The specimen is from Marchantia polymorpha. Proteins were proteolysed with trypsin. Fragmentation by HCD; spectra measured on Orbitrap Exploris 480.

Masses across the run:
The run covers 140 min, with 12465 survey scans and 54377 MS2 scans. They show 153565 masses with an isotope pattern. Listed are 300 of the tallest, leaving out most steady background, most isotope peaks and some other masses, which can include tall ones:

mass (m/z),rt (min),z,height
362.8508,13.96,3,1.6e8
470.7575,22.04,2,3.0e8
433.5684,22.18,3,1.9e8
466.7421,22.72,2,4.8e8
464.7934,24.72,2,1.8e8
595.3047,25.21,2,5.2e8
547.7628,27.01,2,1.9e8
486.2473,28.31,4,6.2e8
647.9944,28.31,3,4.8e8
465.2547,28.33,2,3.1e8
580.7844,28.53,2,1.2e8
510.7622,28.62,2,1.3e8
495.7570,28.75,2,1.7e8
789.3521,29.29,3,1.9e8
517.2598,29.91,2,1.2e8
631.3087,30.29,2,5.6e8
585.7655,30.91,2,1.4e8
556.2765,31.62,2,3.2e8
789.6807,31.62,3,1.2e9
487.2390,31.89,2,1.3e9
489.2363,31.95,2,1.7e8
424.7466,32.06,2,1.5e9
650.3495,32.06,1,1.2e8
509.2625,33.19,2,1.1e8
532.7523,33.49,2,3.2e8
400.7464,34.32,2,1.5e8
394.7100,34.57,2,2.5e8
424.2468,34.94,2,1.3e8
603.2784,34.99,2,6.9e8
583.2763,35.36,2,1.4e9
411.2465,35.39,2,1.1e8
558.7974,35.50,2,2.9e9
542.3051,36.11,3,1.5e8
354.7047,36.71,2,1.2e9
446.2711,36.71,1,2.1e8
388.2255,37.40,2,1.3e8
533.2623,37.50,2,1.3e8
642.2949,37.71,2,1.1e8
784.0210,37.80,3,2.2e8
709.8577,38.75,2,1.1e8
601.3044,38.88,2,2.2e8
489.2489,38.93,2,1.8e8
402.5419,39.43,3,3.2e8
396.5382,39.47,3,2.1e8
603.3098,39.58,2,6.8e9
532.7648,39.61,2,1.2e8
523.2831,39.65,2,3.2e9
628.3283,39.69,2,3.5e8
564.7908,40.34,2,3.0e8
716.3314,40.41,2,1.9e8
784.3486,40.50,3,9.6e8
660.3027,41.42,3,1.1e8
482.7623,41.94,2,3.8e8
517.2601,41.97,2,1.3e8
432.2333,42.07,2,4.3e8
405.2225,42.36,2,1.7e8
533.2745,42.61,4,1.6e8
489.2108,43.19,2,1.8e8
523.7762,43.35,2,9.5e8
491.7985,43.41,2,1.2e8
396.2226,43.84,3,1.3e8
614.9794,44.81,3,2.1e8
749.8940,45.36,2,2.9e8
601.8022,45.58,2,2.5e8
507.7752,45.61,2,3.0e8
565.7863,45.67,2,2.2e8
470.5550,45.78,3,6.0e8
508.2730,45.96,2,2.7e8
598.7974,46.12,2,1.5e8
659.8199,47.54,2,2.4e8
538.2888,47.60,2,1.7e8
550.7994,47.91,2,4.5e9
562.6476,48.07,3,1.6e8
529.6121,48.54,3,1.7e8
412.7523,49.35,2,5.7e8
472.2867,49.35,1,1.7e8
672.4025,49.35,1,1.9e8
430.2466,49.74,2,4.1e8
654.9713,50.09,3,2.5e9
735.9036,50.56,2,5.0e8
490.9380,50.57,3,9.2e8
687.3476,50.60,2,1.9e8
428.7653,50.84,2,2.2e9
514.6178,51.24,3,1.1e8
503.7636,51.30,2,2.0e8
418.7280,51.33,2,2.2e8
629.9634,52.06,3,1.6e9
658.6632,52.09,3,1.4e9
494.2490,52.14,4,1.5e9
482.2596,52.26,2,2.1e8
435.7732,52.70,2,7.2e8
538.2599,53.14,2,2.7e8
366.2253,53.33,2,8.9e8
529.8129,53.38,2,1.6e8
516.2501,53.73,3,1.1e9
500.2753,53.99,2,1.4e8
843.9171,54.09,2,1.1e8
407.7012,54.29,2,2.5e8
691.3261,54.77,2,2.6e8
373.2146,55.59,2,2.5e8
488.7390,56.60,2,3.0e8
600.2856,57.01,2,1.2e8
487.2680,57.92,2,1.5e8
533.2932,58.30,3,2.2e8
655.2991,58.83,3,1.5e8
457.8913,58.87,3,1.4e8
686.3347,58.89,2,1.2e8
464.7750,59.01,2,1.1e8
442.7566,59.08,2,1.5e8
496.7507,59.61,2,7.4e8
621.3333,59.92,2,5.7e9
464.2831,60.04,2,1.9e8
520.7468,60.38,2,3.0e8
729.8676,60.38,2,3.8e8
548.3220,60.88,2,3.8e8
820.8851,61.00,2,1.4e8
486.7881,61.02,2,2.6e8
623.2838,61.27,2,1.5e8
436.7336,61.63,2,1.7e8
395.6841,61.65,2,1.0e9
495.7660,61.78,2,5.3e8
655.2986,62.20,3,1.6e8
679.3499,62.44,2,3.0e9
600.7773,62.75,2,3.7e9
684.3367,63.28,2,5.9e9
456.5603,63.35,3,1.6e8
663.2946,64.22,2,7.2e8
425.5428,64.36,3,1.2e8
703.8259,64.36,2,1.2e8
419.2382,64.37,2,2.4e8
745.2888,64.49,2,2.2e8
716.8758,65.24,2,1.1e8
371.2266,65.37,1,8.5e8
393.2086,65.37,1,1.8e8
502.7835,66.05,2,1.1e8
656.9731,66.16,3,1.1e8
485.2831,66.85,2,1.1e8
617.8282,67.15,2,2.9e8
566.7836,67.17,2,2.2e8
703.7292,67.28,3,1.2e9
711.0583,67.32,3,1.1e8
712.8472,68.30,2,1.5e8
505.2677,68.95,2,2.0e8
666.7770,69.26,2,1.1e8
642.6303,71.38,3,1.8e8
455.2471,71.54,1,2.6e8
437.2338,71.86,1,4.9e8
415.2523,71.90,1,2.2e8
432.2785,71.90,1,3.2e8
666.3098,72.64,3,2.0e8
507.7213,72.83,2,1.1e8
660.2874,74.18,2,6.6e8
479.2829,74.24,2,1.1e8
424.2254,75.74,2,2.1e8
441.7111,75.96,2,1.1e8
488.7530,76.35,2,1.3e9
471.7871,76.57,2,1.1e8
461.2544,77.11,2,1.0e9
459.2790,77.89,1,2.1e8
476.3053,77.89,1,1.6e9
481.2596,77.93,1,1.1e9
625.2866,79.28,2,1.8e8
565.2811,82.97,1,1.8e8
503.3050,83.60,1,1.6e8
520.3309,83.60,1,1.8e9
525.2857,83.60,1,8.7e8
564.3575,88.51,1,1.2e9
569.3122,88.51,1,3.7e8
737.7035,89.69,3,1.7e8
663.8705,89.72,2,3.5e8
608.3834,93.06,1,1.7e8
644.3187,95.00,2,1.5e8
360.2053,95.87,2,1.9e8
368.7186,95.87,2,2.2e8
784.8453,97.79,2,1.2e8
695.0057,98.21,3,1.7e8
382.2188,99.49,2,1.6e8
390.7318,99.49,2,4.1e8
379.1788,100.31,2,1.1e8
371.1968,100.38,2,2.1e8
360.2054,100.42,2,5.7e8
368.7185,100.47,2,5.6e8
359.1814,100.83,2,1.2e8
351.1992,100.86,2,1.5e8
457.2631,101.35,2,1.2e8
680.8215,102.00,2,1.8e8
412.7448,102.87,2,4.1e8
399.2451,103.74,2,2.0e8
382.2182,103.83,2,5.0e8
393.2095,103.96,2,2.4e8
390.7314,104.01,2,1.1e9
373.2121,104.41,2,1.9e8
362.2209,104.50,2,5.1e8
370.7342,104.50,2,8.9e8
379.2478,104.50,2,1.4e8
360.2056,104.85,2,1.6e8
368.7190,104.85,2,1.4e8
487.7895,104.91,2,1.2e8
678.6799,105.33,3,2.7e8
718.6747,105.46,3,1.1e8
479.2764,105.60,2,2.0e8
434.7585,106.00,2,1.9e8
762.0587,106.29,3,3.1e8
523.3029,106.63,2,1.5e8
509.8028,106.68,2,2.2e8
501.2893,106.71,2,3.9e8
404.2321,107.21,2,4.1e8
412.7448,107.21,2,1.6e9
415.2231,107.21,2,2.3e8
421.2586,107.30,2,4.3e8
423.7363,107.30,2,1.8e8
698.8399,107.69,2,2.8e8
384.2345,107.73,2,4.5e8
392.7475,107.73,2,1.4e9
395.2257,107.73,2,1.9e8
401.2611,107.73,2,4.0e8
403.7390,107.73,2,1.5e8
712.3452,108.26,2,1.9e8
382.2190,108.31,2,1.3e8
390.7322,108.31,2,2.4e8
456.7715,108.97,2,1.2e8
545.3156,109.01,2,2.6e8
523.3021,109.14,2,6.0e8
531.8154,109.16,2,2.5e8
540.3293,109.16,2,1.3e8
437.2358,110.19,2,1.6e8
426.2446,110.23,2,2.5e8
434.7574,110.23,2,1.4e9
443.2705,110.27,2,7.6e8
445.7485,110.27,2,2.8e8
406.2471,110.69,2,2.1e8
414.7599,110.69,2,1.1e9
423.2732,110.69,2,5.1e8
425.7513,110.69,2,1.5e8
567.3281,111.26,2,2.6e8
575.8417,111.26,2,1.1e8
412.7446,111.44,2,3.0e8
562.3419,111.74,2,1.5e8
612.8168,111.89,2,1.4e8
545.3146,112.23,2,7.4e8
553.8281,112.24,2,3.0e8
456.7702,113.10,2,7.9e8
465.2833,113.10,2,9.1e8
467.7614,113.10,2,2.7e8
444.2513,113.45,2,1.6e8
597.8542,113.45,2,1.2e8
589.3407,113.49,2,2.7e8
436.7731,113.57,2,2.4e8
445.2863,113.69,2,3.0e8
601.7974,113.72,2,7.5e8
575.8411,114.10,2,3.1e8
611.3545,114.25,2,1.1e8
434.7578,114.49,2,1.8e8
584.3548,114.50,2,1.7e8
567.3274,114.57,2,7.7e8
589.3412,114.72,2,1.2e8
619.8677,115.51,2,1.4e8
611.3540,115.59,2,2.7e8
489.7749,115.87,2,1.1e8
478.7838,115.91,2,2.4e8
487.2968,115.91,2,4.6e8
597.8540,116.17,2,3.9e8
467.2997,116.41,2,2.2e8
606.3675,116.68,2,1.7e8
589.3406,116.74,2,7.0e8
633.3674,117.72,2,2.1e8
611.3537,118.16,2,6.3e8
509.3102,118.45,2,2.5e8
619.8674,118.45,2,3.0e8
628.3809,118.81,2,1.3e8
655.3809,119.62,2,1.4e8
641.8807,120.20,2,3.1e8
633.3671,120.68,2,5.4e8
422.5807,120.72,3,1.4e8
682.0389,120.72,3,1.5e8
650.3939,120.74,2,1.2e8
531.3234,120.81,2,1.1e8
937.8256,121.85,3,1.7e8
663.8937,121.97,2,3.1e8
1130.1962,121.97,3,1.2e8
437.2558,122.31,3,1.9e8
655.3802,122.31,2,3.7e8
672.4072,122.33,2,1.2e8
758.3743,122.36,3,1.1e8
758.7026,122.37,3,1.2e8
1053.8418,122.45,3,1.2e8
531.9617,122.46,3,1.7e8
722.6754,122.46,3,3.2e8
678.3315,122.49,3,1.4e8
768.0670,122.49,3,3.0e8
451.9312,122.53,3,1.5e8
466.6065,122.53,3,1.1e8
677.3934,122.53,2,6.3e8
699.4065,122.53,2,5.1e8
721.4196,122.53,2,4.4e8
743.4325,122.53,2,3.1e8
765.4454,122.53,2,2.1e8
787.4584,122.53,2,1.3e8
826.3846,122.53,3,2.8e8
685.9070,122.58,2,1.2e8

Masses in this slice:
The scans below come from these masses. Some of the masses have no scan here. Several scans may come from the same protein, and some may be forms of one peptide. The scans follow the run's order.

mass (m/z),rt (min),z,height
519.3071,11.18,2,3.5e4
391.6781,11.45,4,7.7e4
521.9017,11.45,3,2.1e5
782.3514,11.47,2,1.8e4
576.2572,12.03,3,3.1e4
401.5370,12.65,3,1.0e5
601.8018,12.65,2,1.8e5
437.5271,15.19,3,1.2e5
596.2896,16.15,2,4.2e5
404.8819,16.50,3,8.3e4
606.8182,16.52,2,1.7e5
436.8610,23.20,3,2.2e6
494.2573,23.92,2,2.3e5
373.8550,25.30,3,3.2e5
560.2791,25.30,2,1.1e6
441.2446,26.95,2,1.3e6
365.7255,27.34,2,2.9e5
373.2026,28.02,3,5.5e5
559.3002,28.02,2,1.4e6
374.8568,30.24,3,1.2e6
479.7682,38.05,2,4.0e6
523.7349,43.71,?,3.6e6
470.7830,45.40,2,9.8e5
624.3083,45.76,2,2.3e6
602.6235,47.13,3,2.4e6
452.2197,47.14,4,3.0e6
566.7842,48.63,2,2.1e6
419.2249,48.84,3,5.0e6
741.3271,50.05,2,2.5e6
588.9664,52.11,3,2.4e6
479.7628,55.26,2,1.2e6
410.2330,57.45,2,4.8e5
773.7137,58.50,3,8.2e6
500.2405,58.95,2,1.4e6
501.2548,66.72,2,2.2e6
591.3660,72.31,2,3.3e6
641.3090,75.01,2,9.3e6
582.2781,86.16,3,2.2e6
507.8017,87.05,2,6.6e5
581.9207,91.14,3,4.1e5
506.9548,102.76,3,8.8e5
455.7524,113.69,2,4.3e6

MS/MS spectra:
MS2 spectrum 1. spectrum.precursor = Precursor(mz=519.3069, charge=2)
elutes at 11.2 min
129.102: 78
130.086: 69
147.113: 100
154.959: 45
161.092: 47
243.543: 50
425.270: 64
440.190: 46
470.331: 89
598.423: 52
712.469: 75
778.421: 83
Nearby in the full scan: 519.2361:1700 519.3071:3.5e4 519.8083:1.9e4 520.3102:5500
Interpreted peaks: y1 147.113, y4 470.331, y5 598.423, y6 712.469, y7^2 425.270, b4 440.190, b7 778.421, y1-H2O 129.102, y1-NH3 130.086, a2 161.092
Peptide call: TSHNKPLIK, probability 99%
Source protein: Phospholipase D (AXG93_492s1150, A0A176W3I9)

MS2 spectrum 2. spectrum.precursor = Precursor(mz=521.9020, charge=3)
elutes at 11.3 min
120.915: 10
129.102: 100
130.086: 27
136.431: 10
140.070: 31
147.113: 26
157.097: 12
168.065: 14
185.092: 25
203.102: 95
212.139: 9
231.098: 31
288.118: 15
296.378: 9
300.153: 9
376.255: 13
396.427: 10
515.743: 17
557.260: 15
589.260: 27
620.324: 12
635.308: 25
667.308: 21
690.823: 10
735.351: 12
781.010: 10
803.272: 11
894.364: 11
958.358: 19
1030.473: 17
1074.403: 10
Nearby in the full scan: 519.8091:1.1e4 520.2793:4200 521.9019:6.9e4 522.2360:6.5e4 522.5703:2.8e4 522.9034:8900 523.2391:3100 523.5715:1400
Interpreted peaks: y1 147.113, y3 376.255, y5 620.324, y6 735.351, y9 1030.473, y9^2 515.743, y10^2 589.260, y12^2 667.308, b2 231.098, b3 288.118, y1-H2O 129.102, y1-NH3 130.086, y10-CH4SO^2 557.260, y12-CH4SO^2 635.308, a2 203.102, int(GV) 157.097
Peptide call: TEGVM[+15.9949]GTHDEDTKK, probability 99%
Source protein: Phospholipase D (AXG93_492s1150, A0A176W3I9)

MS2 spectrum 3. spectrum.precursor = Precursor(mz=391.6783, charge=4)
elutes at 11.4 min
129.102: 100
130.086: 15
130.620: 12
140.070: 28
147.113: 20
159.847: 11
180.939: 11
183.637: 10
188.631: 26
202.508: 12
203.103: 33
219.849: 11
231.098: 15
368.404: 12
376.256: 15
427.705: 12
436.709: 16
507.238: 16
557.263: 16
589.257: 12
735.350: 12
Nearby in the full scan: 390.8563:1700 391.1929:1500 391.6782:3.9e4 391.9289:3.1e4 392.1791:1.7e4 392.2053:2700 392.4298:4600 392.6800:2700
Same neutral mass as scan 2, at another charge and at about the same time. Recurring here: scan 2's b2, y1, y3, y6 and y10^2.
Interpreted peaks: y1 147.113, y3 376.256, y3^2 188.631, y6 735.350, y7^2 436.709, y10^2 589.257, b2 231.098, y1-H2O 129.102, y1-NH3 130.086, y7-H2O^2 427.705, y10-CH4SO^2 557.263, a2 203.103
Peptide call: TEGVM[+15.9949]GTHDEDTKK, probability 90%
Source protein: Phospholipase D (AXG93_492s1150, A0A176W3I9)

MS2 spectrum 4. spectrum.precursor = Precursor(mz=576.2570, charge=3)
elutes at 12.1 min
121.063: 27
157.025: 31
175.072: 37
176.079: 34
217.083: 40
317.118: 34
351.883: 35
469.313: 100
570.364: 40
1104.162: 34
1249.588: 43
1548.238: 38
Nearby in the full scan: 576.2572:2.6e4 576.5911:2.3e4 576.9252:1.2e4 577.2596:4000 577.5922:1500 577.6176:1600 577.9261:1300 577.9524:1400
Interpreted peaks: y4 469.313, y5 570.364, y12 1249.588, b2 175.072, int(SE) 217.083
Peptide call: SSESSDSSDSSTTPPKK, probability 90%
Source protein: Thioesterase domain-containing protein (Mp_3g24310, A0AAF6B4A4)

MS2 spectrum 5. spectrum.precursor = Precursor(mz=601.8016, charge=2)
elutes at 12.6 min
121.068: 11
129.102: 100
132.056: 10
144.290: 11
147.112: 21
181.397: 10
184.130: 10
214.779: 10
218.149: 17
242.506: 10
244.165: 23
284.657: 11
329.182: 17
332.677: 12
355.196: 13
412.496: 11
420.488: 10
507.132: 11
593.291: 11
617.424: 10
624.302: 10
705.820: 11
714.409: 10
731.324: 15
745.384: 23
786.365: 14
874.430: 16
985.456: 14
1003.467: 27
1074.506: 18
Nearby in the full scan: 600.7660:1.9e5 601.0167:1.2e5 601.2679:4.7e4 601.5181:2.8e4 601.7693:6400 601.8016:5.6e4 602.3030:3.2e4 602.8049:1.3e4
Interpreted peaks: y1 147.112, y2 218.149, y8 745.384, y9 874.430, y10 1003.467, y11 1074.506, b3 329.182, b8 786.365, b10 985.456, y1-H2O 129.102, prec-NH3^2 593.291
Peptide call: KAEEAADAAQAK, probability 99%
Source protein: Uncharacterized protein (Mp_5g09040, A0AAF6BGG7)

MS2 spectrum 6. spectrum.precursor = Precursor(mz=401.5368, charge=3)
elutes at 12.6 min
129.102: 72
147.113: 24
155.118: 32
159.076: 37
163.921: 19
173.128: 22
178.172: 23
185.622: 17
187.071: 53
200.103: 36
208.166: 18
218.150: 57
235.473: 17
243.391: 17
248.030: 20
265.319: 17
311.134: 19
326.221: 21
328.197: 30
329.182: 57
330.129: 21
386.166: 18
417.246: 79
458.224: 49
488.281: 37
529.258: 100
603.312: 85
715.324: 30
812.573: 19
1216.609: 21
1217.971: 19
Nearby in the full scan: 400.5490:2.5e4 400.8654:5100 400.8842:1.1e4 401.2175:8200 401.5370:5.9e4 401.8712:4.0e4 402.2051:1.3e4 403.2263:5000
Same neutral mass as scan 5, at another charge and at about the same time. Recurring here: scan 5's b3, y1 and y2.
Interpreted peaks: y1 147.113, y2 218.150, y4 417.246, y5 488.281, y6 603.312, b3 329.182, b4 458.224, b5 529.258, b7 715.324, y1-H2O 129.102, y3-H2O 328.197, int(AD-CO) 159.076, int(AD) 187.071, int(AQ) 200.103, int(AEE) 330.129, int(DAAQ) 386.166
Peptide call: KAEEAADAAQAK, probability 99%
Source protein: Uncharacterized protein (Mp_5g09040, A0AAF6BGG7)

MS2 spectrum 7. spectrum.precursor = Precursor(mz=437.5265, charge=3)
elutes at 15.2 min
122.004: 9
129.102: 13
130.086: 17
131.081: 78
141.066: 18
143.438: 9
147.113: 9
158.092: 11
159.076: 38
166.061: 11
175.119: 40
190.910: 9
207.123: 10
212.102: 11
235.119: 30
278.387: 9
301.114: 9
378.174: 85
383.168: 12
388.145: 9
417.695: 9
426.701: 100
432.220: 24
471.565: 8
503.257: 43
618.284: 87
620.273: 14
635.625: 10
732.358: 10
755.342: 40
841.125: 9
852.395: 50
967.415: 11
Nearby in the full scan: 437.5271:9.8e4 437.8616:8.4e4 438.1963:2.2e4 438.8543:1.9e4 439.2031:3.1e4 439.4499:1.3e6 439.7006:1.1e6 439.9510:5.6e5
Interpreted peaks: y1 175.119, y4 432.220, y5 503.257, y6 618.284, y7 755.342, y7^2 378.174, y8 852.395, y8^2 426.701, y9 967.415, y12^2 620.273, b2 159.076, y1-NH3 158.092, y8-H2O^2 417.695, b2-H2O 141.066, b3-H2O 212.102, a2 131.081, int(PH-CO) 207.123, int(PH) 235.119, int(AND) 301.114, int(SAND) 388.145
Peptide call: ASANDPHDAAADR, probability 99%
Source protein: OVATE domain-containing protein (AXG93_1952s1060, A0A176WL92)

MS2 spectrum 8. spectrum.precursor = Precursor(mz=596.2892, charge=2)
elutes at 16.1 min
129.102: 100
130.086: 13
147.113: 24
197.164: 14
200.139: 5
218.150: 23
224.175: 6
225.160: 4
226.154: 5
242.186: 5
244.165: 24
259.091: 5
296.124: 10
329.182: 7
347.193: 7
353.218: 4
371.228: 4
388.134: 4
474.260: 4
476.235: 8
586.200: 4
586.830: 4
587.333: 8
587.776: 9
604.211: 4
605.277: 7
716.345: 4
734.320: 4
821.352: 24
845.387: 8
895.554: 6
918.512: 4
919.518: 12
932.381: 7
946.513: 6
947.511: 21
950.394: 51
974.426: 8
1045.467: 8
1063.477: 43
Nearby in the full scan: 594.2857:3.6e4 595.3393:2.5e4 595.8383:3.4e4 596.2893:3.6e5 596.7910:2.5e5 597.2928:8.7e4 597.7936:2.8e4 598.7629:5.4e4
Interpreted peaks: y1 147.113, y2 218.150, y3 347.193, y4 476.235, y5 605.277, y6 734.320, y7 821.352, y8 950.394, y9 1063.477, b2 242.186, b3 371.228, b6 716.345, b7 845.387, b8 974.426, b9 1045.467, y1-H2O 129.102, y1-NH3 130.086, y2-H2O 200.139, y3-H2O 329.182, y8-H2O 932.381, b2-H2O 224.175, b2-NH3 225.160, b3-H2O 353.218, prec-NH3^2 587.776, int(EE) 259.091, int(EEE) 388.134
Peptide call: KLESEEEEAK, probability 99%
Source protein: UBC core domain-containing protein (Mp_4g14440, A0AAF6B9U8)

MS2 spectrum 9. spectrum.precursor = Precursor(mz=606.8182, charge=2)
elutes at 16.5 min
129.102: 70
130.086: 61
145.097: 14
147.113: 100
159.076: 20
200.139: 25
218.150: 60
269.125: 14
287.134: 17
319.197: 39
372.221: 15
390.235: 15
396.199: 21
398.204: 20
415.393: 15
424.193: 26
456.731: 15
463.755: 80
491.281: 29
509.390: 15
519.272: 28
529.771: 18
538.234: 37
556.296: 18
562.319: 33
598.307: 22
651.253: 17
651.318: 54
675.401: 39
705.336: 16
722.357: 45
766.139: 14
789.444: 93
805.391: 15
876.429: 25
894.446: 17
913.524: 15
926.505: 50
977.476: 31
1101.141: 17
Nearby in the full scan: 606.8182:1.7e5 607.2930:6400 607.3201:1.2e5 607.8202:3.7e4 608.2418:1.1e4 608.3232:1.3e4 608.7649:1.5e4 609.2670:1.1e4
Interpreted peaks: y1 147.113, y2 218.150, y3 319.197, y4 390.235, y5 491.281, y6 562.319, y7 675.401, y8 789.444, y9 926.505, y9^2 463.755, y11^2 556.296, b2 159.076, b3 287.134, b4 424.193, b5 538.234, b6 651.318, b7 722.357, b9 894.446, y1-H2O 129.102, y1-NH3 130.086, y2-H2O 200.139, y4-H2O 372.221, y10-NH3^2 519.272, b3-H2O 269.125, b7-NH3 705.336, b8-H2O 805.391, b9-H2O 876.429, b10-H2O 977.476, a4 396.199, prec-NH3^2 598.307
Peptide call: TGQHNLATATAK, probability 99%
Source protein: PsbP C-terminal domain-containing protein (AXG93_3310s1230, A0A176W0Y3)

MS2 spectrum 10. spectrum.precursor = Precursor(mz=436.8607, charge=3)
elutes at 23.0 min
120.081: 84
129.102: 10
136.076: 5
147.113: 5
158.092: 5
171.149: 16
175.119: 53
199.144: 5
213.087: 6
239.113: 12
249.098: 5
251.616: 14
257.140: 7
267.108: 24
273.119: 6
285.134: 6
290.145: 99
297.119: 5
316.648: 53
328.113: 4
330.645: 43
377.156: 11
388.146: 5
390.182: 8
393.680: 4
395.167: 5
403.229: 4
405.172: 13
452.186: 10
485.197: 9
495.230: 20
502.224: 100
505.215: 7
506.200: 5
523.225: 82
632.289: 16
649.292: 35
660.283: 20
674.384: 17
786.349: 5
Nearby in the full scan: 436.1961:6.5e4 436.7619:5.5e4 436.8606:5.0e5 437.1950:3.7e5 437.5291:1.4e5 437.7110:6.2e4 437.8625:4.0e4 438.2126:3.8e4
Interpreted peaks: y1 175.119, y2 290.145, y3 405.172, y4 502.224, y4^2 251.616, y5 649.292, y6 786.349, y6^2 393.680, b2 267.108, b3 395.167, b4 452.186, b5 523.225, b6 660.283, b6^2 330.645, y1-NH3 158.092, y2-NH3 273.119, y3-NH3 388.146, y4-NH3 485.197, b2-H2O 249.098, b3-H2O 377.156, b5-H2O 505.215, b5-NH3 506.200, a2 239.113, a5 495.230, a6 632.289, int(PD) 213.087, int(HF-CO) 257.140, int(HF) 285.134, int(PDD) 328.113, imm(F) 120.081
Peptide call: HEQGAHFPDDR, probability 99%
Source protein: Phospholipase D (AXG93_492s1150, A0A176W3I9)

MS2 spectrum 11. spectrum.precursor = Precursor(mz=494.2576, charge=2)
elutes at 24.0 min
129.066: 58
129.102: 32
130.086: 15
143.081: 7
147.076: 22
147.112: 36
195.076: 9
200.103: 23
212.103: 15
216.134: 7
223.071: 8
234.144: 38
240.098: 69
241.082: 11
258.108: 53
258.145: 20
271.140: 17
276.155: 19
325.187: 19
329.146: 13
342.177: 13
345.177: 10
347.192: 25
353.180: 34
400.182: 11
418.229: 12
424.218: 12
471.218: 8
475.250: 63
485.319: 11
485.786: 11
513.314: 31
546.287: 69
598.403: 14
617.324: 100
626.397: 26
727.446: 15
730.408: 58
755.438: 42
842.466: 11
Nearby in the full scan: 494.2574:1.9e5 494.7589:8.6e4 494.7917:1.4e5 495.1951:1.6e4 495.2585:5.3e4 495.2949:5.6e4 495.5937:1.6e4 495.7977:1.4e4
Interpreted peaks: y1 147.112, y2 276.155, y3 347.192, y4 418.229, y5 475.250, y6 546.287, y7 617.324, y8 730.408, b2 258.108, y1-H2O 129.102, y1-NH3 130.086, y2-H2O 258.145, b2-H2O 240.098, b2-NH3 241.082, b3-H2O 353.180, b4-H2O 424.218, int(AG) 129.066, int(AA) 143.081, int(AAG) 200.103, int(AAGA) 271.140, int(GAAE) 329.146
Peptide call: EQIAAGAAEK, probability 99%
Source protein: Ribosomal RNA-processing protein 8 (AXG93_812s1040, A0A176VXR0)

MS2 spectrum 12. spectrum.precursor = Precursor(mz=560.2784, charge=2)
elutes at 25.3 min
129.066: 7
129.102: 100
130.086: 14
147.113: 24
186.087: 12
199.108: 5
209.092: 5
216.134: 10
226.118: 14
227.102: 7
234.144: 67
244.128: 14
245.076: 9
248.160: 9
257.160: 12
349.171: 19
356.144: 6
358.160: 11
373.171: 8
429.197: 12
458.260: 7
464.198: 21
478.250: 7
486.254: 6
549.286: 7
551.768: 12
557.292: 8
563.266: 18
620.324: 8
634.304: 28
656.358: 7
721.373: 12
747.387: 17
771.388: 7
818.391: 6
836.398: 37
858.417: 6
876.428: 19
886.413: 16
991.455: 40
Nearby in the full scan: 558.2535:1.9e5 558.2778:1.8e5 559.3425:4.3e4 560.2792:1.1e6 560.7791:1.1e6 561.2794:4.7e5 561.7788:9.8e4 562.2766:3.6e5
Interpreted peaks: y1 147.113, y2 234.144, y3 349.171, y4 464.198, y5 563.266, y6 634.304, y7 747.387, y8 876.428, y9 991.455, b2 244.128, b3 373.171, b4 486.254, b5 557.292, b6 656.358, b7 771.388, b8 886.413, y1-H2O 129.102, y1-NH3 130.086, y8-H2O 858.417, b2-H2O 226.118, b2-NH3 227.102, b3-NH3 356.144, a2 216.134, a4 458.260, prec-NH3^2 551.768, int(DE) 245.076, int(DEL) 358.160, int(DELA) 429.197
Peptide call: KDELAVDDSK, probability 99%
Source protein: UBC core domain-containing protein (Mp_4g14440, A0AAF6B9U8)

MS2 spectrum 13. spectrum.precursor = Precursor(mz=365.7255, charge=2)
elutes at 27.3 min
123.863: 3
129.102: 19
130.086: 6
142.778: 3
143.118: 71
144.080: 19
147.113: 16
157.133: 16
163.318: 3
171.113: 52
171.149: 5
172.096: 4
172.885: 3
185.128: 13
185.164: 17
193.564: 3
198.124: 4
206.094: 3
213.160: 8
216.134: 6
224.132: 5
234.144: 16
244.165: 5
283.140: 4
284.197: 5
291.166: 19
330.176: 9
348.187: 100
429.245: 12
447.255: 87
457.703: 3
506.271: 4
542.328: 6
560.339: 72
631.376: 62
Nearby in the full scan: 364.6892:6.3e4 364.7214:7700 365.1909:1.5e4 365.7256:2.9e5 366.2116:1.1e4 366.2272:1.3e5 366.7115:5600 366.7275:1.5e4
Interpreted peaks: y1 147.113, y2 234.144, y3 291.166, y4 348.187, y5 447.255, y5^2 224.132, y6 560.339, y7 631.376, b2 171.113, b3 284.197, y1-H2O 129.102, y1-NH3 130.086, y2-H2O 216.134, y4-H2O 330.176, y5-H2O 429.245, y6-H2O 542.328, a2 143.118, int(AI-CO) 157.133, int(AI) 185.128, int(IV-CO) 185.164, int(IV) 213.160
Peptide call: VAIVGGSK, probability 99%
Source protein: Phosphoglycerate kinase (AXG93_1543s1030, A0A176VXE6)

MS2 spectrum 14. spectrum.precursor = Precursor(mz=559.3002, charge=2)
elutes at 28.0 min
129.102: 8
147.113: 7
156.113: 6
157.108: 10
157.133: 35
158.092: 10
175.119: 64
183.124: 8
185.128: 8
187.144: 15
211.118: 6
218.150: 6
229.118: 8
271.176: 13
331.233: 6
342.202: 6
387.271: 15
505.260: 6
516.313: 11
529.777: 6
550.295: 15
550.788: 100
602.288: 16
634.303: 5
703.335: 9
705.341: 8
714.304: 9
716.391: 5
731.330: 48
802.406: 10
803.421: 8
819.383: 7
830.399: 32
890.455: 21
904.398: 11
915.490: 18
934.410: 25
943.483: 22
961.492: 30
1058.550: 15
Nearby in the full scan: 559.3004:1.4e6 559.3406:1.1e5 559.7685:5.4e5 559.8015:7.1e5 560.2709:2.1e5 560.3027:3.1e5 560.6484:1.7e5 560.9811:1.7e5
Interpreted peaks: y1 175.119, y3 387.271, y4 516.313, y6 716.391, y7 803.421, y8 890.455, y9 961.492, b6 602.288, b7 731.330, b8 830.399, b9 943.483, y1-H2O 157.108, y1-NH3 158.092, y2-NH3 271.176, b2-NH3 211.118, b7-NH3 714.304, a7 703.335, a8 802.406, a9 915.490, prec-H2O^2 550.295, prec-NH3^2 550.788, int(EV) 229.118, int(EVL) 342.202
Peptide call: RASSAEEVLR, probability 99%
Source protein: glycerate dehydrogenase (AXG93_3384s1960, A0A176WGK2)

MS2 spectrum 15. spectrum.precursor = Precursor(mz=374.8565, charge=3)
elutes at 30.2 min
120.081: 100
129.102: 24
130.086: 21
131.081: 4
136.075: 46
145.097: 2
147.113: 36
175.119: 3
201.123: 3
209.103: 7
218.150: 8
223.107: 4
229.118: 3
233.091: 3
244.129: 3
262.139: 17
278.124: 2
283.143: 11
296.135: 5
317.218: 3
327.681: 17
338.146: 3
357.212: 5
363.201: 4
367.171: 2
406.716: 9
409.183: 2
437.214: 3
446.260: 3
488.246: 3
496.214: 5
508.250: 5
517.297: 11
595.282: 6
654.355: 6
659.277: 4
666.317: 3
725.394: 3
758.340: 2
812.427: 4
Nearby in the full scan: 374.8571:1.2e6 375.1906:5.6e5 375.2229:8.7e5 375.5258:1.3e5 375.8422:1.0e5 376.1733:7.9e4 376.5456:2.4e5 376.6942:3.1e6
Interpreted peaks: y1 147.113, y2 218.150, y3 317.218, y4 446.260, y5 517.297, y6 654.355, y6^2 327.681, y7 725.394, y7^2 363.201, y8 812.427, y8^2 406.716, y9^2 488.246, y1-H2O 129.102, y1-NH3 130.086, y2-NH3 201.123, a2 283.143, int(AH) 209.103, int(EV) 229.118, int(SAH-H2O) 278.124, int(SAH) 296.135, int(HAE) 338.146, int(SAHA) 367.171, int(AHAE) 409.183, int(HAEV) 437.214, imm(F) 120.081, imm(Y) 136.075
Peptide call: FYSAHAEVAK, probability 99%
Source protein: SMP-30/Gluconolactonase/LRE-like region domain-containing protein (AXG93_4034s1000, A0A176WNF5)

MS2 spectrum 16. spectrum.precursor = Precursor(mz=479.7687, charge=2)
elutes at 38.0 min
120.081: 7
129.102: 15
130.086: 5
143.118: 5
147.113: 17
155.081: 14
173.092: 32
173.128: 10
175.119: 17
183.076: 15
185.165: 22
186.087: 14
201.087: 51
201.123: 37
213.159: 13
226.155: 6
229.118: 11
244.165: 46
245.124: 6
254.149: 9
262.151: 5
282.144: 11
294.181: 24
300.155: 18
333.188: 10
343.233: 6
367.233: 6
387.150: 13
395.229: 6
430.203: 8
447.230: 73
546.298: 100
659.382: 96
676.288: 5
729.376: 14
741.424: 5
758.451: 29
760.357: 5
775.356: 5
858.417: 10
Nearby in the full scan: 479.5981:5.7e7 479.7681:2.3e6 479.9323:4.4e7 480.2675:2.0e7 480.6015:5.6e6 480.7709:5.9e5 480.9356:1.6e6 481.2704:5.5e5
Interpreted peaks: y1 175.119, y2 262.151, y3 333.188, y4 447.230, y5 546.298, y6 659.382, y7 758.451, b2 201.087, b3 300.155, y2-NH3 245.124, y4-NH3 430.203, y7-NH3 741.424, b2-H2O 183.076, b3-H2O 282.144, b4-H2O 395.229, a2 173.092, int(VL-CO) 185.165, int(NA) 186.087, int(VL) 213.159
Peptide call: EAVLVNASR, probability 99%
Source protein: glycerate dehydrogenase (AXG93_3384s1960, A0A176WGK2)

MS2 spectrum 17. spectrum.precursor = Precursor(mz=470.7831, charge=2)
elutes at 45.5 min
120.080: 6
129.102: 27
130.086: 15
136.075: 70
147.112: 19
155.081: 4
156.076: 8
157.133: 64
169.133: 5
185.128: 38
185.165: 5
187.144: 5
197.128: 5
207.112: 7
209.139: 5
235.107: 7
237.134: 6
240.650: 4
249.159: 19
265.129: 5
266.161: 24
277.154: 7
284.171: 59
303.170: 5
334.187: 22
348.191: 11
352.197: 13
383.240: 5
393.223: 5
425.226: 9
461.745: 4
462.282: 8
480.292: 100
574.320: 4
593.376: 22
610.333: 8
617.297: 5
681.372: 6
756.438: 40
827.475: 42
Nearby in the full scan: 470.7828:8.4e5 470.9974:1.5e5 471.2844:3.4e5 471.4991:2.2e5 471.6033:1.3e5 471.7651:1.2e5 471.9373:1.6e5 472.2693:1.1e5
Interpreted peaks: y1 147.112, y2 284.171, y3 383.240, y4 480.292, y4^2 240.650, y5 593.376, y6 756.438, y7 827.475, b2 185.128, b3 348.191, y1-H2O 129.102, y1-NH3 130.086, y2-H2O 266.161, y4-H2O 462.282, a2 157.133, int(PV-CO) 169.133, int(PV) 197.128, int(AY-CO) 207.112, int(VH-CO) 209.139, int(AY) 235.107, int(VH) 237.134, int(YL-CO) 249.159, int(YL) 277.154, int(PVH) 334.187, imm(Y) 136.075
Peptide call: IAYLPVHK, probability 99%
Source protein: Phospholipase D (AXG93_492s1150, A0A176W3I9)

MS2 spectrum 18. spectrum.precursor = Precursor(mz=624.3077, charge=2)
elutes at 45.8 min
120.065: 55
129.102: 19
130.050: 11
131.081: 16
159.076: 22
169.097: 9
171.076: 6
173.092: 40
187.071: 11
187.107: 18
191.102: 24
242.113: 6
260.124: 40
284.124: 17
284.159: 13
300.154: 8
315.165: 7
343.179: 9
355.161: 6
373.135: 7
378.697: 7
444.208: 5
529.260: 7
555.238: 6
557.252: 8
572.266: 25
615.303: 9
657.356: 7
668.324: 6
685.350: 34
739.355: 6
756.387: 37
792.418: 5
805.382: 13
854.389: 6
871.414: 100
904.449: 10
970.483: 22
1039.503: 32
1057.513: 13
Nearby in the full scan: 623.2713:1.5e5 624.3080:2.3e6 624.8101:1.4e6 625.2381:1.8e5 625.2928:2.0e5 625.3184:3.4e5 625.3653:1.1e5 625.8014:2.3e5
Interpreted peaks: y1 120.065, y2 191.102, b3 315.165, b4 444.208, b5 572.266, b6 685.350, b6^2 343.179, b7 756.387, b7^2 378.697, b8 871.414, b9 970.483, b10 1057.513, b10^2 529.260, y2-H2O 173.092, y3-H2O 260.124, b5-NH3 555.238, b6-NH3 668.324, b7-NH3 739.355, b8-NH3 854.389, b10-H2O 1039.503, a6 657.356, prec-H2O^2 615.303, int(SA-CO) 131.081, int(SA) 159.076, int(VS-H2O) 169.097, int(AD) 187.071, int(VS) 187.107, int(LAD) 300.154, int(DEQ) 373.135
Peptide call: KADEQLADVSAT, probability 99%
Source protein: Ribosomal protein L13a (AXG93_406s1550, A0A176VC95)

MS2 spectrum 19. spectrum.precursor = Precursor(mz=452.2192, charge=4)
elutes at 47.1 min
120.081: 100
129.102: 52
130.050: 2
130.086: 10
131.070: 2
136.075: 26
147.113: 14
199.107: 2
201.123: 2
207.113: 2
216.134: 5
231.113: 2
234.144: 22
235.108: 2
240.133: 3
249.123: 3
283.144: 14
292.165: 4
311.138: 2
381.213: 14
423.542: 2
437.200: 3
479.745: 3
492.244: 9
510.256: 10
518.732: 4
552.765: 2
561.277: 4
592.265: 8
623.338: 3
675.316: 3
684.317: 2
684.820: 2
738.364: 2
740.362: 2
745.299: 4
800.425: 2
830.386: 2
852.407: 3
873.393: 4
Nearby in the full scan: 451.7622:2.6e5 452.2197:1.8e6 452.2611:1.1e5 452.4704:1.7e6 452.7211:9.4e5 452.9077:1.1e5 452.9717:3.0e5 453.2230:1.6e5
Interpreted peaks: y1 147.113, y2 234.144, y3 381.213, y4 510.256, y5 623.338, y6 738.364, y7 852.407, y11^2 684.317, b2 311.138, b9^2 592.265, b13^2 830.386, y1-H2O 129.102, y1-NH3 130.086, y2-H2O 216.134, y4-H2O 492.244, y11-H2O^2 675.316, a2 283.144, int(FS-CO) 207.113, int(FS) 235.108, int(YK) 292.165, imm(F) 120.081, imm(Y) 136.075, y11^2 iso1 684.820
Peptide call: FYKEEEKNDLEFSK, probability 99%
Source protein: Phosphoglycerate kinase (AXG93_1543s1030, A0A176VXE6)

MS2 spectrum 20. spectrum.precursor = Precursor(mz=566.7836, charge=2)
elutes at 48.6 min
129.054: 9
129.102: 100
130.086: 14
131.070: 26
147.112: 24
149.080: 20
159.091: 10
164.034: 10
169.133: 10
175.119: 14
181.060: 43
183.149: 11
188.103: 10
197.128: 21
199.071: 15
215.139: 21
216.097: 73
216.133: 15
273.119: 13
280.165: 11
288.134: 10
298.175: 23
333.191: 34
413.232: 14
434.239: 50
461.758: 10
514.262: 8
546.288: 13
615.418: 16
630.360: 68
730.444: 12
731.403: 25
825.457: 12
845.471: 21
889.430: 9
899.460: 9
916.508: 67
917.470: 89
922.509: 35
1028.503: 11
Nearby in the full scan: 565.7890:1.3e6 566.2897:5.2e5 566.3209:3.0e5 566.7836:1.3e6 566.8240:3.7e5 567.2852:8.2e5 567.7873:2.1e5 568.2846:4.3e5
Interpreted peaks: y1 147.112, y2 333.191, y3 434.239, y5 630.360, y6 731.403, y8 917.470, b2 216.097, b3 273.119, y1-H2O 129.102, y1-NH3 130.086, y8-H2O 899.460, y9-NH3 1028.503, y9-H2O^2 514.262, b2-NH3 199.071, a2 188.103, int(PV-CO) 169.133, int(PV) 197.128, int(TPV-H2O) 280.165, int(TW) 288.134, int(TPV) 298.175, imm(W) 159.091
Peptide call: SQGETPVTWK, probability 99%
Source protein: glycerate dehydrogenase (AXG93_3384s1960, A0A176WGK2)
Likely also present: SKADDLLITR, 2+, precursor 566.32. Ions: y1 175.119, b2 216.133, y5 615.418, y6 730.444, y7 845.471, y8 916.508

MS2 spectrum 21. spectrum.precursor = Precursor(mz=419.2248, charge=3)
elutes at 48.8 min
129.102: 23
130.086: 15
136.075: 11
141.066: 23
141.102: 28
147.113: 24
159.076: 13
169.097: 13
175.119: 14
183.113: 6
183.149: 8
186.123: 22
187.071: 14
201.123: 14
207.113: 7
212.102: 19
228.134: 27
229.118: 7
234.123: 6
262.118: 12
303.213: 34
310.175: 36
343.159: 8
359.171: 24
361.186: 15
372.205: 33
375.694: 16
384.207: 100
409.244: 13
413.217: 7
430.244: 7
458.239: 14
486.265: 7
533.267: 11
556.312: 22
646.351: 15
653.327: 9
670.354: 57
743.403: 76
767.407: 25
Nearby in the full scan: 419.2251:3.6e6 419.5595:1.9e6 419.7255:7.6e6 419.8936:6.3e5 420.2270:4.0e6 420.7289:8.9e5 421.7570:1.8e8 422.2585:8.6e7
Interpreted peaks: y1 175.119, y2 303.213, y4 533.267, y5 646.351, y6 743.403, y6^2 372.205, b2 187.071, a2 159.076, int(DLN) 343.159
Peptide call: ADLNVPLDDKR, probability 99%
Source protein: Phosphoglycerate kinase (AXG93_1543s1030, A0A176VXE6)
Likely also present: APNFVYK, 2+, precursor 419.73. Ions: y1 147.113, b2 169.097, y2 310.175, y3 409.244, y4 556.312, y5 670.354, y6 767.407

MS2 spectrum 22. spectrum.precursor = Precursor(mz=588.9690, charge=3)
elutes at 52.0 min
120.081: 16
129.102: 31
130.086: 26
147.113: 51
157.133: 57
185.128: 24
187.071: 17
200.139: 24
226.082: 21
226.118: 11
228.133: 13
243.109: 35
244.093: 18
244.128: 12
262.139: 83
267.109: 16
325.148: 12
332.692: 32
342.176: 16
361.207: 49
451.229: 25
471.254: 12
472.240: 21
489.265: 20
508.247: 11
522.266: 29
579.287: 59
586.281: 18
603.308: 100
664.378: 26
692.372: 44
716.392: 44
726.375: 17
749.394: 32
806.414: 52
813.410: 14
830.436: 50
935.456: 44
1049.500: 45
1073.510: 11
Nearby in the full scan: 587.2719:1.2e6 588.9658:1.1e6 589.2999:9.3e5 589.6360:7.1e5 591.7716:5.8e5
Interpreted peaks: y1 147.113, y2 262.139, y3 361.207, y4 489.265, y5 603.308, y6 716.392, y7 830.436, b2 185.128, b4 451.229, b4^2 226.118, b5 522.266, b6 579.287, b7 692.372, b8 749.394, b9 806.414, b10 935.456, b11 1049.500, y1-H2O 129.102, y1-NH3 130.086, y2-H2O 244.128, y4-H2O 471.254, y4-NH3 472.240, y5-NH3 586.281, y7-NH3 813.410, a2 157.133, a7 664.378, int(GE) 187.071, int(NL-CO) 200.139, int(EN-H2O) 226.082, int(NL) 228.133, int(NQ) 243.109, int(EN) 244.093, int(EH) 267.109, int(NLN) 342.176
Peptide call: ALEHAGLGGENLNQVDK, probability 99%
Source protein: 3-oxoacyl-[acyl-carrier-protein] synthase I, chloroplastic (AXG93_1200s1550, A0A176WKY2)

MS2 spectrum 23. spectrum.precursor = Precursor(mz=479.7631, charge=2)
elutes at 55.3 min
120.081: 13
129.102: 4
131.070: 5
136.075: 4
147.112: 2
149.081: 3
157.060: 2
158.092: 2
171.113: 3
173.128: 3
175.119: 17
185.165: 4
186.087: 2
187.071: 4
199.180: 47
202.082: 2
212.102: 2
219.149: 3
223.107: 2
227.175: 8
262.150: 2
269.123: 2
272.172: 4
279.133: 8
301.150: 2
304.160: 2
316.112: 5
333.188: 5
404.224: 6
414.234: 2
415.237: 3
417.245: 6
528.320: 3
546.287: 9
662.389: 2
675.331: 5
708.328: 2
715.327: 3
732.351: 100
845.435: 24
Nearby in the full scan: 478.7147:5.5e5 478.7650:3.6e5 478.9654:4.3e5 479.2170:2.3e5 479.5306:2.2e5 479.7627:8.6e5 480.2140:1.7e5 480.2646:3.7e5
Interpreted peaks: y1 175.119, y2 304.160, y3 417.245, y4 546.287, y5 675.331, y6 732.351, y7 845.435, b2 227.175, y1-NH3 158.092, y6-NH3 715.327, a2 199.180, int(LG) 171.113, int(GE) 187.071, int(GEE) 316.112
Peptide call: LLGEEIER, probability 99%
Source protein: Uncharacterized protein (AXG93_4620s1940, A0A176VX34)

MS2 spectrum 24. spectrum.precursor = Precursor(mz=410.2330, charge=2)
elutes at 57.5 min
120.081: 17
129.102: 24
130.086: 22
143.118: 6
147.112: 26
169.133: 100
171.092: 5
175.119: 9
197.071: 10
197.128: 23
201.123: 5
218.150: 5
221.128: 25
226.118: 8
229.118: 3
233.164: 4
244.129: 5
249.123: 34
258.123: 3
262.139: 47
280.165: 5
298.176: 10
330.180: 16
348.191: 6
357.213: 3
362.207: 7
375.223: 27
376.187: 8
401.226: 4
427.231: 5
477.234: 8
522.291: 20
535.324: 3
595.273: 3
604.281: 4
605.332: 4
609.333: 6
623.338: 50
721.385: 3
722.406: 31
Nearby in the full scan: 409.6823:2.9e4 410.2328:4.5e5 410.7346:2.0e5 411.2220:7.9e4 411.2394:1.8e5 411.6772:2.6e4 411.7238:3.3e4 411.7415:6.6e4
Interpreted peaks: y1 147.112, y2 262.139, y3 375.223, y4 522.291, y5 623.338, y6 722.406, b2 197.128, b3 298.176, y1-H2O 129.102, y1-NH3 130.086, y2-H2O 244.129, y3-H2O 357.213, y5-H2O 605.332, b3-H2O 280.165, b4-H2O 427.231, a2 169.133, prec-H2O^2 401.226, int(VT) 201.123, int(TF-CO) 221.128, int(LD) 229.118, int(TF) 249.123, int(VTF-H2O) 330.180, int(VTF) 348.191, int(TFL) 362.207, int(FLD) 376.187, int(TFLD) 477.234, imm(F) 120.081
Peptide call: PVTFLDK, probability 99%
Source protein: Ribosomal RNA-processing protein 8 (AXG93_812s1040, A0A176VXR0)

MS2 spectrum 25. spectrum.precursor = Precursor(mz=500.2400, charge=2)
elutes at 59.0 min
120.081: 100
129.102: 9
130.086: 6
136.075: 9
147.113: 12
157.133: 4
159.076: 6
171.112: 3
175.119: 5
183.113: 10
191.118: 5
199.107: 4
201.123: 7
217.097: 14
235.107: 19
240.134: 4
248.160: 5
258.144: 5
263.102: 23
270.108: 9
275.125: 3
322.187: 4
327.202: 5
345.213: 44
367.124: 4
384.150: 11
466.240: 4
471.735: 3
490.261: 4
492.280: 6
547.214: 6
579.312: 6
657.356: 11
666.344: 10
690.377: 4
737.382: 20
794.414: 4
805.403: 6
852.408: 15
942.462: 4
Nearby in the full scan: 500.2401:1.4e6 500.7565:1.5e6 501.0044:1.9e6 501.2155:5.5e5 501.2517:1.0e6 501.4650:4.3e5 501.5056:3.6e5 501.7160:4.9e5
Interpreted peaks: y1 147.113, y2 248.160, y3 345.213, y4 492.280, y5 579.312, y6 666.344, y7 737.382, y8 852.408, b2 263.102, y1-H2O 129.102, y1-NH3 130.086, y3-H2O 327.202, a2 235.107, int(AS) 159.076, int(PT-CO) 171.112, int(PT) 199.107, imm(F) 120.081
Peptide call: FDASSFPTK, probability 99%
Source protein: 3-oxoacyl-[acyl-carrier-protein] synthase I, chloroplastic (AXG93_1200s1550, A0A176WKY2)

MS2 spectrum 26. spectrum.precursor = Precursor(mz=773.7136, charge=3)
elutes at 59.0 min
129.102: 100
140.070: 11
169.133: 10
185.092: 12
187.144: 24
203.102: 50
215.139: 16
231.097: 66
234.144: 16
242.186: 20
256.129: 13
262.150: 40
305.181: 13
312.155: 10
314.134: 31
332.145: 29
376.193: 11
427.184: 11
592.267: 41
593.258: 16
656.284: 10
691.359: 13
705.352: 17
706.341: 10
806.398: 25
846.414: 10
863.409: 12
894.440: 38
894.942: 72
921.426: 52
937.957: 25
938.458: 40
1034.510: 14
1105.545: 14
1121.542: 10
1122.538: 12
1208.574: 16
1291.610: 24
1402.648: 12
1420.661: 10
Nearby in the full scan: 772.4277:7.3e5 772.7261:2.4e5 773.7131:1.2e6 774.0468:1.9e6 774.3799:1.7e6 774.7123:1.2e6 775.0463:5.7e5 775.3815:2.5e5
Interpreted peaks: y2 234.144, y3 305.181, y7 691.359, y9 863.409, y12 1105.545, y14 1291.610, y19^2 894.440, y20^2 937.957, b2 231.097, b3 332.145, y1-H2O 129.102, y15-NH3 1402.648, b3-H2O 314.134, a2 203.102, int(PSA) 256.129, y19^2 iso1 894.942, y20^2 iso1 938.458
Peptide call: TETLSPSALQGEGGKGDGESLASK, probability 90%
Source protein: Phosphoglycerate kinase (AXG93_1543s1030, A0A176VXE6)
Likely also present: LKPVDDTQSQSSIDTITDNSR, 3+, precursor 774.05. Ions: b2 242.186, y2 262.150, y3 376.193, y5 592.267, y6 705.352, y7 806.398, y8 921.426, y9 1034.510, y10 1121.542, y11 1208.574

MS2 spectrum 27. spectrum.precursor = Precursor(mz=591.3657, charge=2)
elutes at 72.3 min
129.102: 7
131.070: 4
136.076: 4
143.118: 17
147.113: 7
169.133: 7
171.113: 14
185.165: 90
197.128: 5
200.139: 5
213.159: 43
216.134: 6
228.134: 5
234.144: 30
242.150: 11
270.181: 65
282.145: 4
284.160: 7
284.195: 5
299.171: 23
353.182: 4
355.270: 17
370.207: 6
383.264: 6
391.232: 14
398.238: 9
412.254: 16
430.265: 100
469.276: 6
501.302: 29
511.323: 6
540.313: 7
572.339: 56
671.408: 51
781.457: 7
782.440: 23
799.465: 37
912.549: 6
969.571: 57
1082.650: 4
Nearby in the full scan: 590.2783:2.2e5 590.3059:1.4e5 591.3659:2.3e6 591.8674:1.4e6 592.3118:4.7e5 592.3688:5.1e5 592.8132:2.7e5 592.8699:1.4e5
Interpreted peaks: y1 147.113, y2 234.144, y4 430.265, y5 501.302, y6 572.339, y7 671.408, y8 799.465, y9 912.549, y10 969.571, y11 1082.650, b2 213.159, b3 270.181, b4 383.264, b5 511.323, y1-H2O 129.102, y2-H2O 216.134, y4-H2O 412.254, y8-H2O 781.457, y8-NH3 782.440, y8-H2O^2 391.232, a2 185.165, a4 355.270, int(LG-CO) 143.118, int(PV-CO) 169.133, int(LG) 171.113, int(PV) 197.128, int(QV-CO) 200.139, int(QV) 228.134, int(LQ) 242.150, int(PVS) 284.160, int(LGL) 284.195, int(GLQ) 299.171, int(QVAA) 370.207, int(GLQV) 398.238
Peptide call: VLGLQVAAPVSK, probability 99%
Source protein: glycerate dehydrogenase (AXG93_3384s1960, A0A176WGK2)

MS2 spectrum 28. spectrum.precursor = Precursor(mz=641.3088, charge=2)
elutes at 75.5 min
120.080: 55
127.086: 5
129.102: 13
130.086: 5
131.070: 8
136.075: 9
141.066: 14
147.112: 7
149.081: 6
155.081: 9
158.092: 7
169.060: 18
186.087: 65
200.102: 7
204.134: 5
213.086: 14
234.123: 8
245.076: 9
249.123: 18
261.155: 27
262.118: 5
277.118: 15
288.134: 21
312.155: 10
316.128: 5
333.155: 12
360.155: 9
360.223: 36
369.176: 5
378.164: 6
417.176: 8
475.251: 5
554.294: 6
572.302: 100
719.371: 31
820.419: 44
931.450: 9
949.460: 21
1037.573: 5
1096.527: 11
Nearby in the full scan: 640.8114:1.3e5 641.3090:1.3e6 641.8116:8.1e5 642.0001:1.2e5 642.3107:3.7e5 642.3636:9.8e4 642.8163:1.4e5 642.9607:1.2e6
Interpreted peaks: y1 147.112, y2 204.134, y3 261.155, y4 360.223, y5 475.251, y6 572.302, y7 719.371, y8 820.419, y9 949.460, y10 1096.527, b2 186.087, b3 333.155, y1-H2O 129.102, y1-NH3 130.086, y6-H2O 554.294, y9-H2O 931.450, b2-NH3 169.060, b3-NH3 316.128, a2 158.092, int(PD) 213.086, int(NF-CO) 234.123, int(TF) 249.123, int(NF) 262.118, int(FE) 277.118, int(PDV) 312.155, int(FPD) 360.155, int(PDVG) 369.176, int(FET) 378.164, imm(F) 120.080
Peptide call: ANFETFPDVGGK, probability 99%
Source protein: Phospholipase D (AXG93_492s1150, A0A176W3I9)

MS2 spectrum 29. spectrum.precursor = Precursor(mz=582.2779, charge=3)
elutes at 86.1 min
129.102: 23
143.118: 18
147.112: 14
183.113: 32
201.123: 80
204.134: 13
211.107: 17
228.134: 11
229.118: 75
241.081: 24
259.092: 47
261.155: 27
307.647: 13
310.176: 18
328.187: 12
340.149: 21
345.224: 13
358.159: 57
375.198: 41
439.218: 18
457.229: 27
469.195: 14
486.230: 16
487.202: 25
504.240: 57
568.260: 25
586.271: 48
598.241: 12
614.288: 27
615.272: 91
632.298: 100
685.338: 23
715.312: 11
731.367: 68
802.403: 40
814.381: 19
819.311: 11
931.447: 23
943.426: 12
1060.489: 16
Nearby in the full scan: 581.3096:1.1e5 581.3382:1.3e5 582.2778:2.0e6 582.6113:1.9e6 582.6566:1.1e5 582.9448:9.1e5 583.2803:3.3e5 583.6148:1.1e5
Interpreted peaks: nothing assigned
Peptide call: no peptide assigned

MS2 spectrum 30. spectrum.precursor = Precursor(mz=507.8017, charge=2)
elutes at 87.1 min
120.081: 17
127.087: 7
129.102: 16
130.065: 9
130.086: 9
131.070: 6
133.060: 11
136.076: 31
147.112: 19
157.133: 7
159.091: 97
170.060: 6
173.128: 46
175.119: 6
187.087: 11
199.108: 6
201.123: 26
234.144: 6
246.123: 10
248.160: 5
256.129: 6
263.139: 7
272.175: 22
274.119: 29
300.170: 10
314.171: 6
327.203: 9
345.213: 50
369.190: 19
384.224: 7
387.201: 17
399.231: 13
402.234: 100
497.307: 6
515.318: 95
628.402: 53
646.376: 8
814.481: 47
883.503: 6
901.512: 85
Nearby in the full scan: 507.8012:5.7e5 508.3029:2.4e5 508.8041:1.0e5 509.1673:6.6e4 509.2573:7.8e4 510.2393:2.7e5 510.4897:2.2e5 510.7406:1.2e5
Interpreted peaks: y1 147.112, y2 248.160, y3 345.213, y4 402.234, y5 515.318, y6 628.402, y7 814.481, y8 901.512, b2 201.123, b3 387.201, y1-H2O 129.102, y1-NH3 130.086, y3-H2O 327.203, y4-H2O 384.224, y5-H2O 497.307, y7-NH3^2 399.231, y8-H2O 883.503, b3-H2O 369.190, a2 173.128, int(PT) 199.108, int(SW-CO) 246.123, int(GPT) 256.129, int(WI-CO) 272.175, int(SW) 274.119, int(WI) 300.170, imm(W) 159.091
Peptide call: ISWILGPTK, probability 99%
Source protein: Phospholipase D (AXG93_492s1150, A0A176W3I9)

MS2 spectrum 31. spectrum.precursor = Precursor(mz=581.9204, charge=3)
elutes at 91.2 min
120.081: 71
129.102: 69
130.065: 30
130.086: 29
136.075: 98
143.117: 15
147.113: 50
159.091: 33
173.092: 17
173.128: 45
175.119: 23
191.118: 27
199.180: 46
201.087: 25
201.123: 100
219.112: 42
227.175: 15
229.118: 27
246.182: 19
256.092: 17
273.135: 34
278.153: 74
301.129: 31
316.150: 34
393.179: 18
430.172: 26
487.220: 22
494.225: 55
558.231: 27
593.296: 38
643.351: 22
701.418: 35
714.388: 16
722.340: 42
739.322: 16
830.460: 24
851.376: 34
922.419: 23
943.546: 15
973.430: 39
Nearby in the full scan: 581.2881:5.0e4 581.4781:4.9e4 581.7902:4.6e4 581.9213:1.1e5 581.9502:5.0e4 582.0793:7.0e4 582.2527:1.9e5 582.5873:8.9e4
Interpreted peaks: y1 147.113, y2 278.153, y3 393.179, y4 494.225, y5 593.296, y6 722.340, y7 851.376, y8 922.419, b2 301.129, b3 430.172, b4 558.231, y1-H2O 129.102, y1-NH3 130.086, a2 273.135, int(TA) 173.092, int(VT-CO) 173.128, int(AE) 201.087, int(VT) 201.123, int(EV) 229.118, int(VTD) 316.150, imm(Y) 136.075, imm(W) 159.091
Peptide call: NWEQYTAEEVTDMK, probability 99%
Source protein: Phospholipase D (AXG93_492s1150, A0A176W3I9)

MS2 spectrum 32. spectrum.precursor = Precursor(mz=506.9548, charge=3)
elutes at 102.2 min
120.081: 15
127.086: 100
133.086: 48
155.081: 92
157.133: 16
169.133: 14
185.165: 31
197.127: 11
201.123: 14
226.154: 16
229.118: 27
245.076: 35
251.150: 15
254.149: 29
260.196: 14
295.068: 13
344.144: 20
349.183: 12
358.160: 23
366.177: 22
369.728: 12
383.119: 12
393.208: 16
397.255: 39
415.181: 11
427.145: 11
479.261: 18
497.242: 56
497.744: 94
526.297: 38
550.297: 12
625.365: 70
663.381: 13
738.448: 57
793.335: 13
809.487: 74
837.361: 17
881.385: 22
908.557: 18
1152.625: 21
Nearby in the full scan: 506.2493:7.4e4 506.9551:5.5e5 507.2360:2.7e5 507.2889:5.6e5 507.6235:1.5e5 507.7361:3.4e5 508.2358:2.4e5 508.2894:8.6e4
Interpreted peaks: y2 260.196, y3 397.255, y4 526.297, y5 625.365, y6 738.448, y6^2 369.728, y7 809.487, y8 908.557, y10 1152.625, b2 155.081, b3 254.149, a2 127.086, a3 226.154, int(PV-CO) 169.133, int(PV) 197.127, int(ID-CO) 201.123, int(ID) 229.118, int(DE) 245.076, int(HL) 251.150, int(DEV) 344.144, int(IDE) 358.160, int(VEH) 366.177, int(DEVA) 415.181, int(LVEH) 479.261
Peptide call: GPVIDEVALVEHLK, probability 99%
Source protein: glycerate dehydrogenase (AXG93_3384s1960, A0A176WGK2)

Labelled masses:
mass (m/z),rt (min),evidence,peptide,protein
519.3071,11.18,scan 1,TSHNKPLIK,Phospholipase D (A0A176W3I9)
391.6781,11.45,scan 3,TEGVM[+15.9949]GTHDEDTKK,Phospholipase D (A0A176W3I9)
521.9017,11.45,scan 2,TEGVM[+15.9949]GTHDEDTKK,Phospholipase D (A0A176W3I9)
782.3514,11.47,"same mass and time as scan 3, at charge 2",TEGVM[+15.9949]GTHDEDTKK,Phospholipase D (A0A176W3I9)
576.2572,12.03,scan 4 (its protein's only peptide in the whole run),SSESSDSSDSSTTPPKK,Thioesterase domain-containing protein (A0AAF6B4A4) (rests on one peptide)
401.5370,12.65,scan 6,KAEEAADAAQAK,Uncharacterized protein (A0AAF6BGG7)
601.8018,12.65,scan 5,KAEEAADAAQAK,Uncharacterized protein (A0AAF6BGG7)
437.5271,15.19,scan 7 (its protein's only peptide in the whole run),ASANDPHDAAADR,OVATE domain-containing protein (A0A176WL92) (rests on one peptide)
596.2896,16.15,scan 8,KLESEEEEAK,UBC core domain-containing protein (A0AAF6B9U8)
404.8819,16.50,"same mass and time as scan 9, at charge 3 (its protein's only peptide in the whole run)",TGQHNLATATAK,PsbP C-terminal domain-containing protein (A0A176W0Y3) (rests on one peptide)
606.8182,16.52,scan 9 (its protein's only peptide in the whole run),TGQHNLATATAK,PsbP C-terminal domain-containing protein (A0A176W0Y3) (rests on one peptide)
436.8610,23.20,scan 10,HEQGAHFPDDR,Phospholipase D (A0A176W3I9)
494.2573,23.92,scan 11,EQIAAGAAEK,Ribosomal RNA-processing protein 8 (A0A176VXR0)
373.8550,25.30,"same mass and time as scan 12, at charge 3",KDELAVDDSK,UBC core domain-containing protein (A0AAF6B9U8)
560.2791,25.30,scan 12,KDELAVDDSK,UBC core domain-containing protein (A0AAF6B9U8)
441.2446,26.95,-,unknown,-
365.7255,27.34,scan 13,VAIVGGSK,Phosphoglycerate kinase (A0A176VXE6)
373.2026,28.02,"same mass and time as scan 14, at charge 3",RASSAEEVLR,glycerate dehydrogenase (A0A176WGK2)
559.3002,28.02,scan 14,RASSAEEVLR,glycerate dehydrogenase (A0A176WGK2)
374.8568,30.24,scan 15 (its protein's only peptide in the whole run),FYSAHAEVAK,SMP-30/Gluconolactonase/LRE-like region domain-containing protein (A0A176WNF5) (rests on one peptide)
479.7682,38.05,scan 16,EAVLVNASR,glycerate dehydrogenase (A0A176WGK2)
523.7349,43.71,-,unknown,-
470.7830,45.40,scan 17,IAYLPVHK,Phospholipase D (A0A176W3I9)
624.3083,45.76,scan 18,KADEQLADVSAT,Ribosomal protein L13a (A0A176VC95)
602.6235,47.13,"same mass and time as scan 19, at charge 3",FYKEEEKNDLEFSK,Phosphoglycerate kinase (A0A176VXE6)
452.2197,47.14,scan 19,FYKEEEKNDLEFSK,Phosphoglycerate kinase (A0A176VXE6)
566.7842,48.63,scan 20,SQGETPVTWK,glycerate dehydrogenase (A0A176WGK2)
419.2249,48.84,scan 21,ADLNVPLDDKR,Phosphoglycerate kinase (A0A176VXE6)
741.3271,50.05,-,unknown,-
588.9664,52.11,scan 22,ALEHAGLGGENLNQVDK,"3-oxoacyl-[acyl-carrier-protein] synthase I, chloroplastic (A0A176WKY2)"
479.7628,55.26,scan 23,LLGEEIER,Uncharacterized protein (A0A176VX34)
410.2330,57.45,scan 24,PVTFLDK,Ribosomal RNA-processing protein 8 (A0A176VXR0)
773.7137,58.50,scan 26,TETLSPSALQGEGGKGDGESLASK,Phosphoglycerate kinase (A0A176VXE6)
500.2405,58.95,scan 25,FDASSFPTK,"3-oxoacyl-[acyl-carrier-protein] synthase I, chloroplastic (A0A176WKY2)"
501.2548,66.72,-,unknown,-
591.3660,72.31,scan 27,VLGLQVAAPVSK,glycerate dehydrogenase (A0A176WGK2)
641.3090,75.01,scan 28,ANFETFPDVGGK,Phospholipase D (A0A176W3I9)
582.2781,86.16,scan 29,unknown,-
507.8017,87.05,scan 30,ISWILGPTK,Phospholipase D (A0A176W3I9)
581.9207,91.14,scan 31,NWEQYTAEEVTDMK,Phospholipase D (A0A176W3I9)
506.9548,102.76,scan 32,GPVIDEVALVEHLK,glycerate dehydrogenase (A0A176WGK2)
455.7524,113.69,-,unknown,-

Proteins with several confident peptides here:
- Scans 1, 2, 3, 10, 17, 28, 30 and 31: 7 peptides of Phospholipase D (AXG93_492s1150, A0A176W3I9). These scans cover residues 16-26, 224-231, 357-379, 522-530, 837-850 and 870-881 of its 895 residues.
- Scans 8 and 12: 2 peptides of UBC core domain-containing protein (Mp_4g14440, A0AAF6B9U8). These scans cover residues 81-90 and 584-593 of its 881 residues.
- Scans 11 and 24: 2 peptides of Ribosomal RNA-processing protein 8 (AXG93_812s1040, A0A176VXR0). These scans cover residues 23-32 and 153-159 of its 398 residues.
- Scans 13, 19, 21 and 26: 4 peptides of Phosphoglycerate kinase (AXG93_1543s1030, A0A176VXE6). These scans cover residues 72-95, 120-130, 220-233 and 292-299 of its 502 residues.
- Scans 14, 16, 20, 27 and 32: 5 peptides of glycerate dehydrogenase (AXG93_3384s1960, A0A176WGK2). These scans cover residues 270-289, 319-341 and 451-462 of its 463 residues.
- Scans 22 and 25: 2 peptides of 3-oxoacyl-[acyl-carrier-protein] synthase I, chloroplastic (AXG93_1200s1550, A0A176WKY2). These scans cover residues 105-113 and 149-165 of its 480 residues.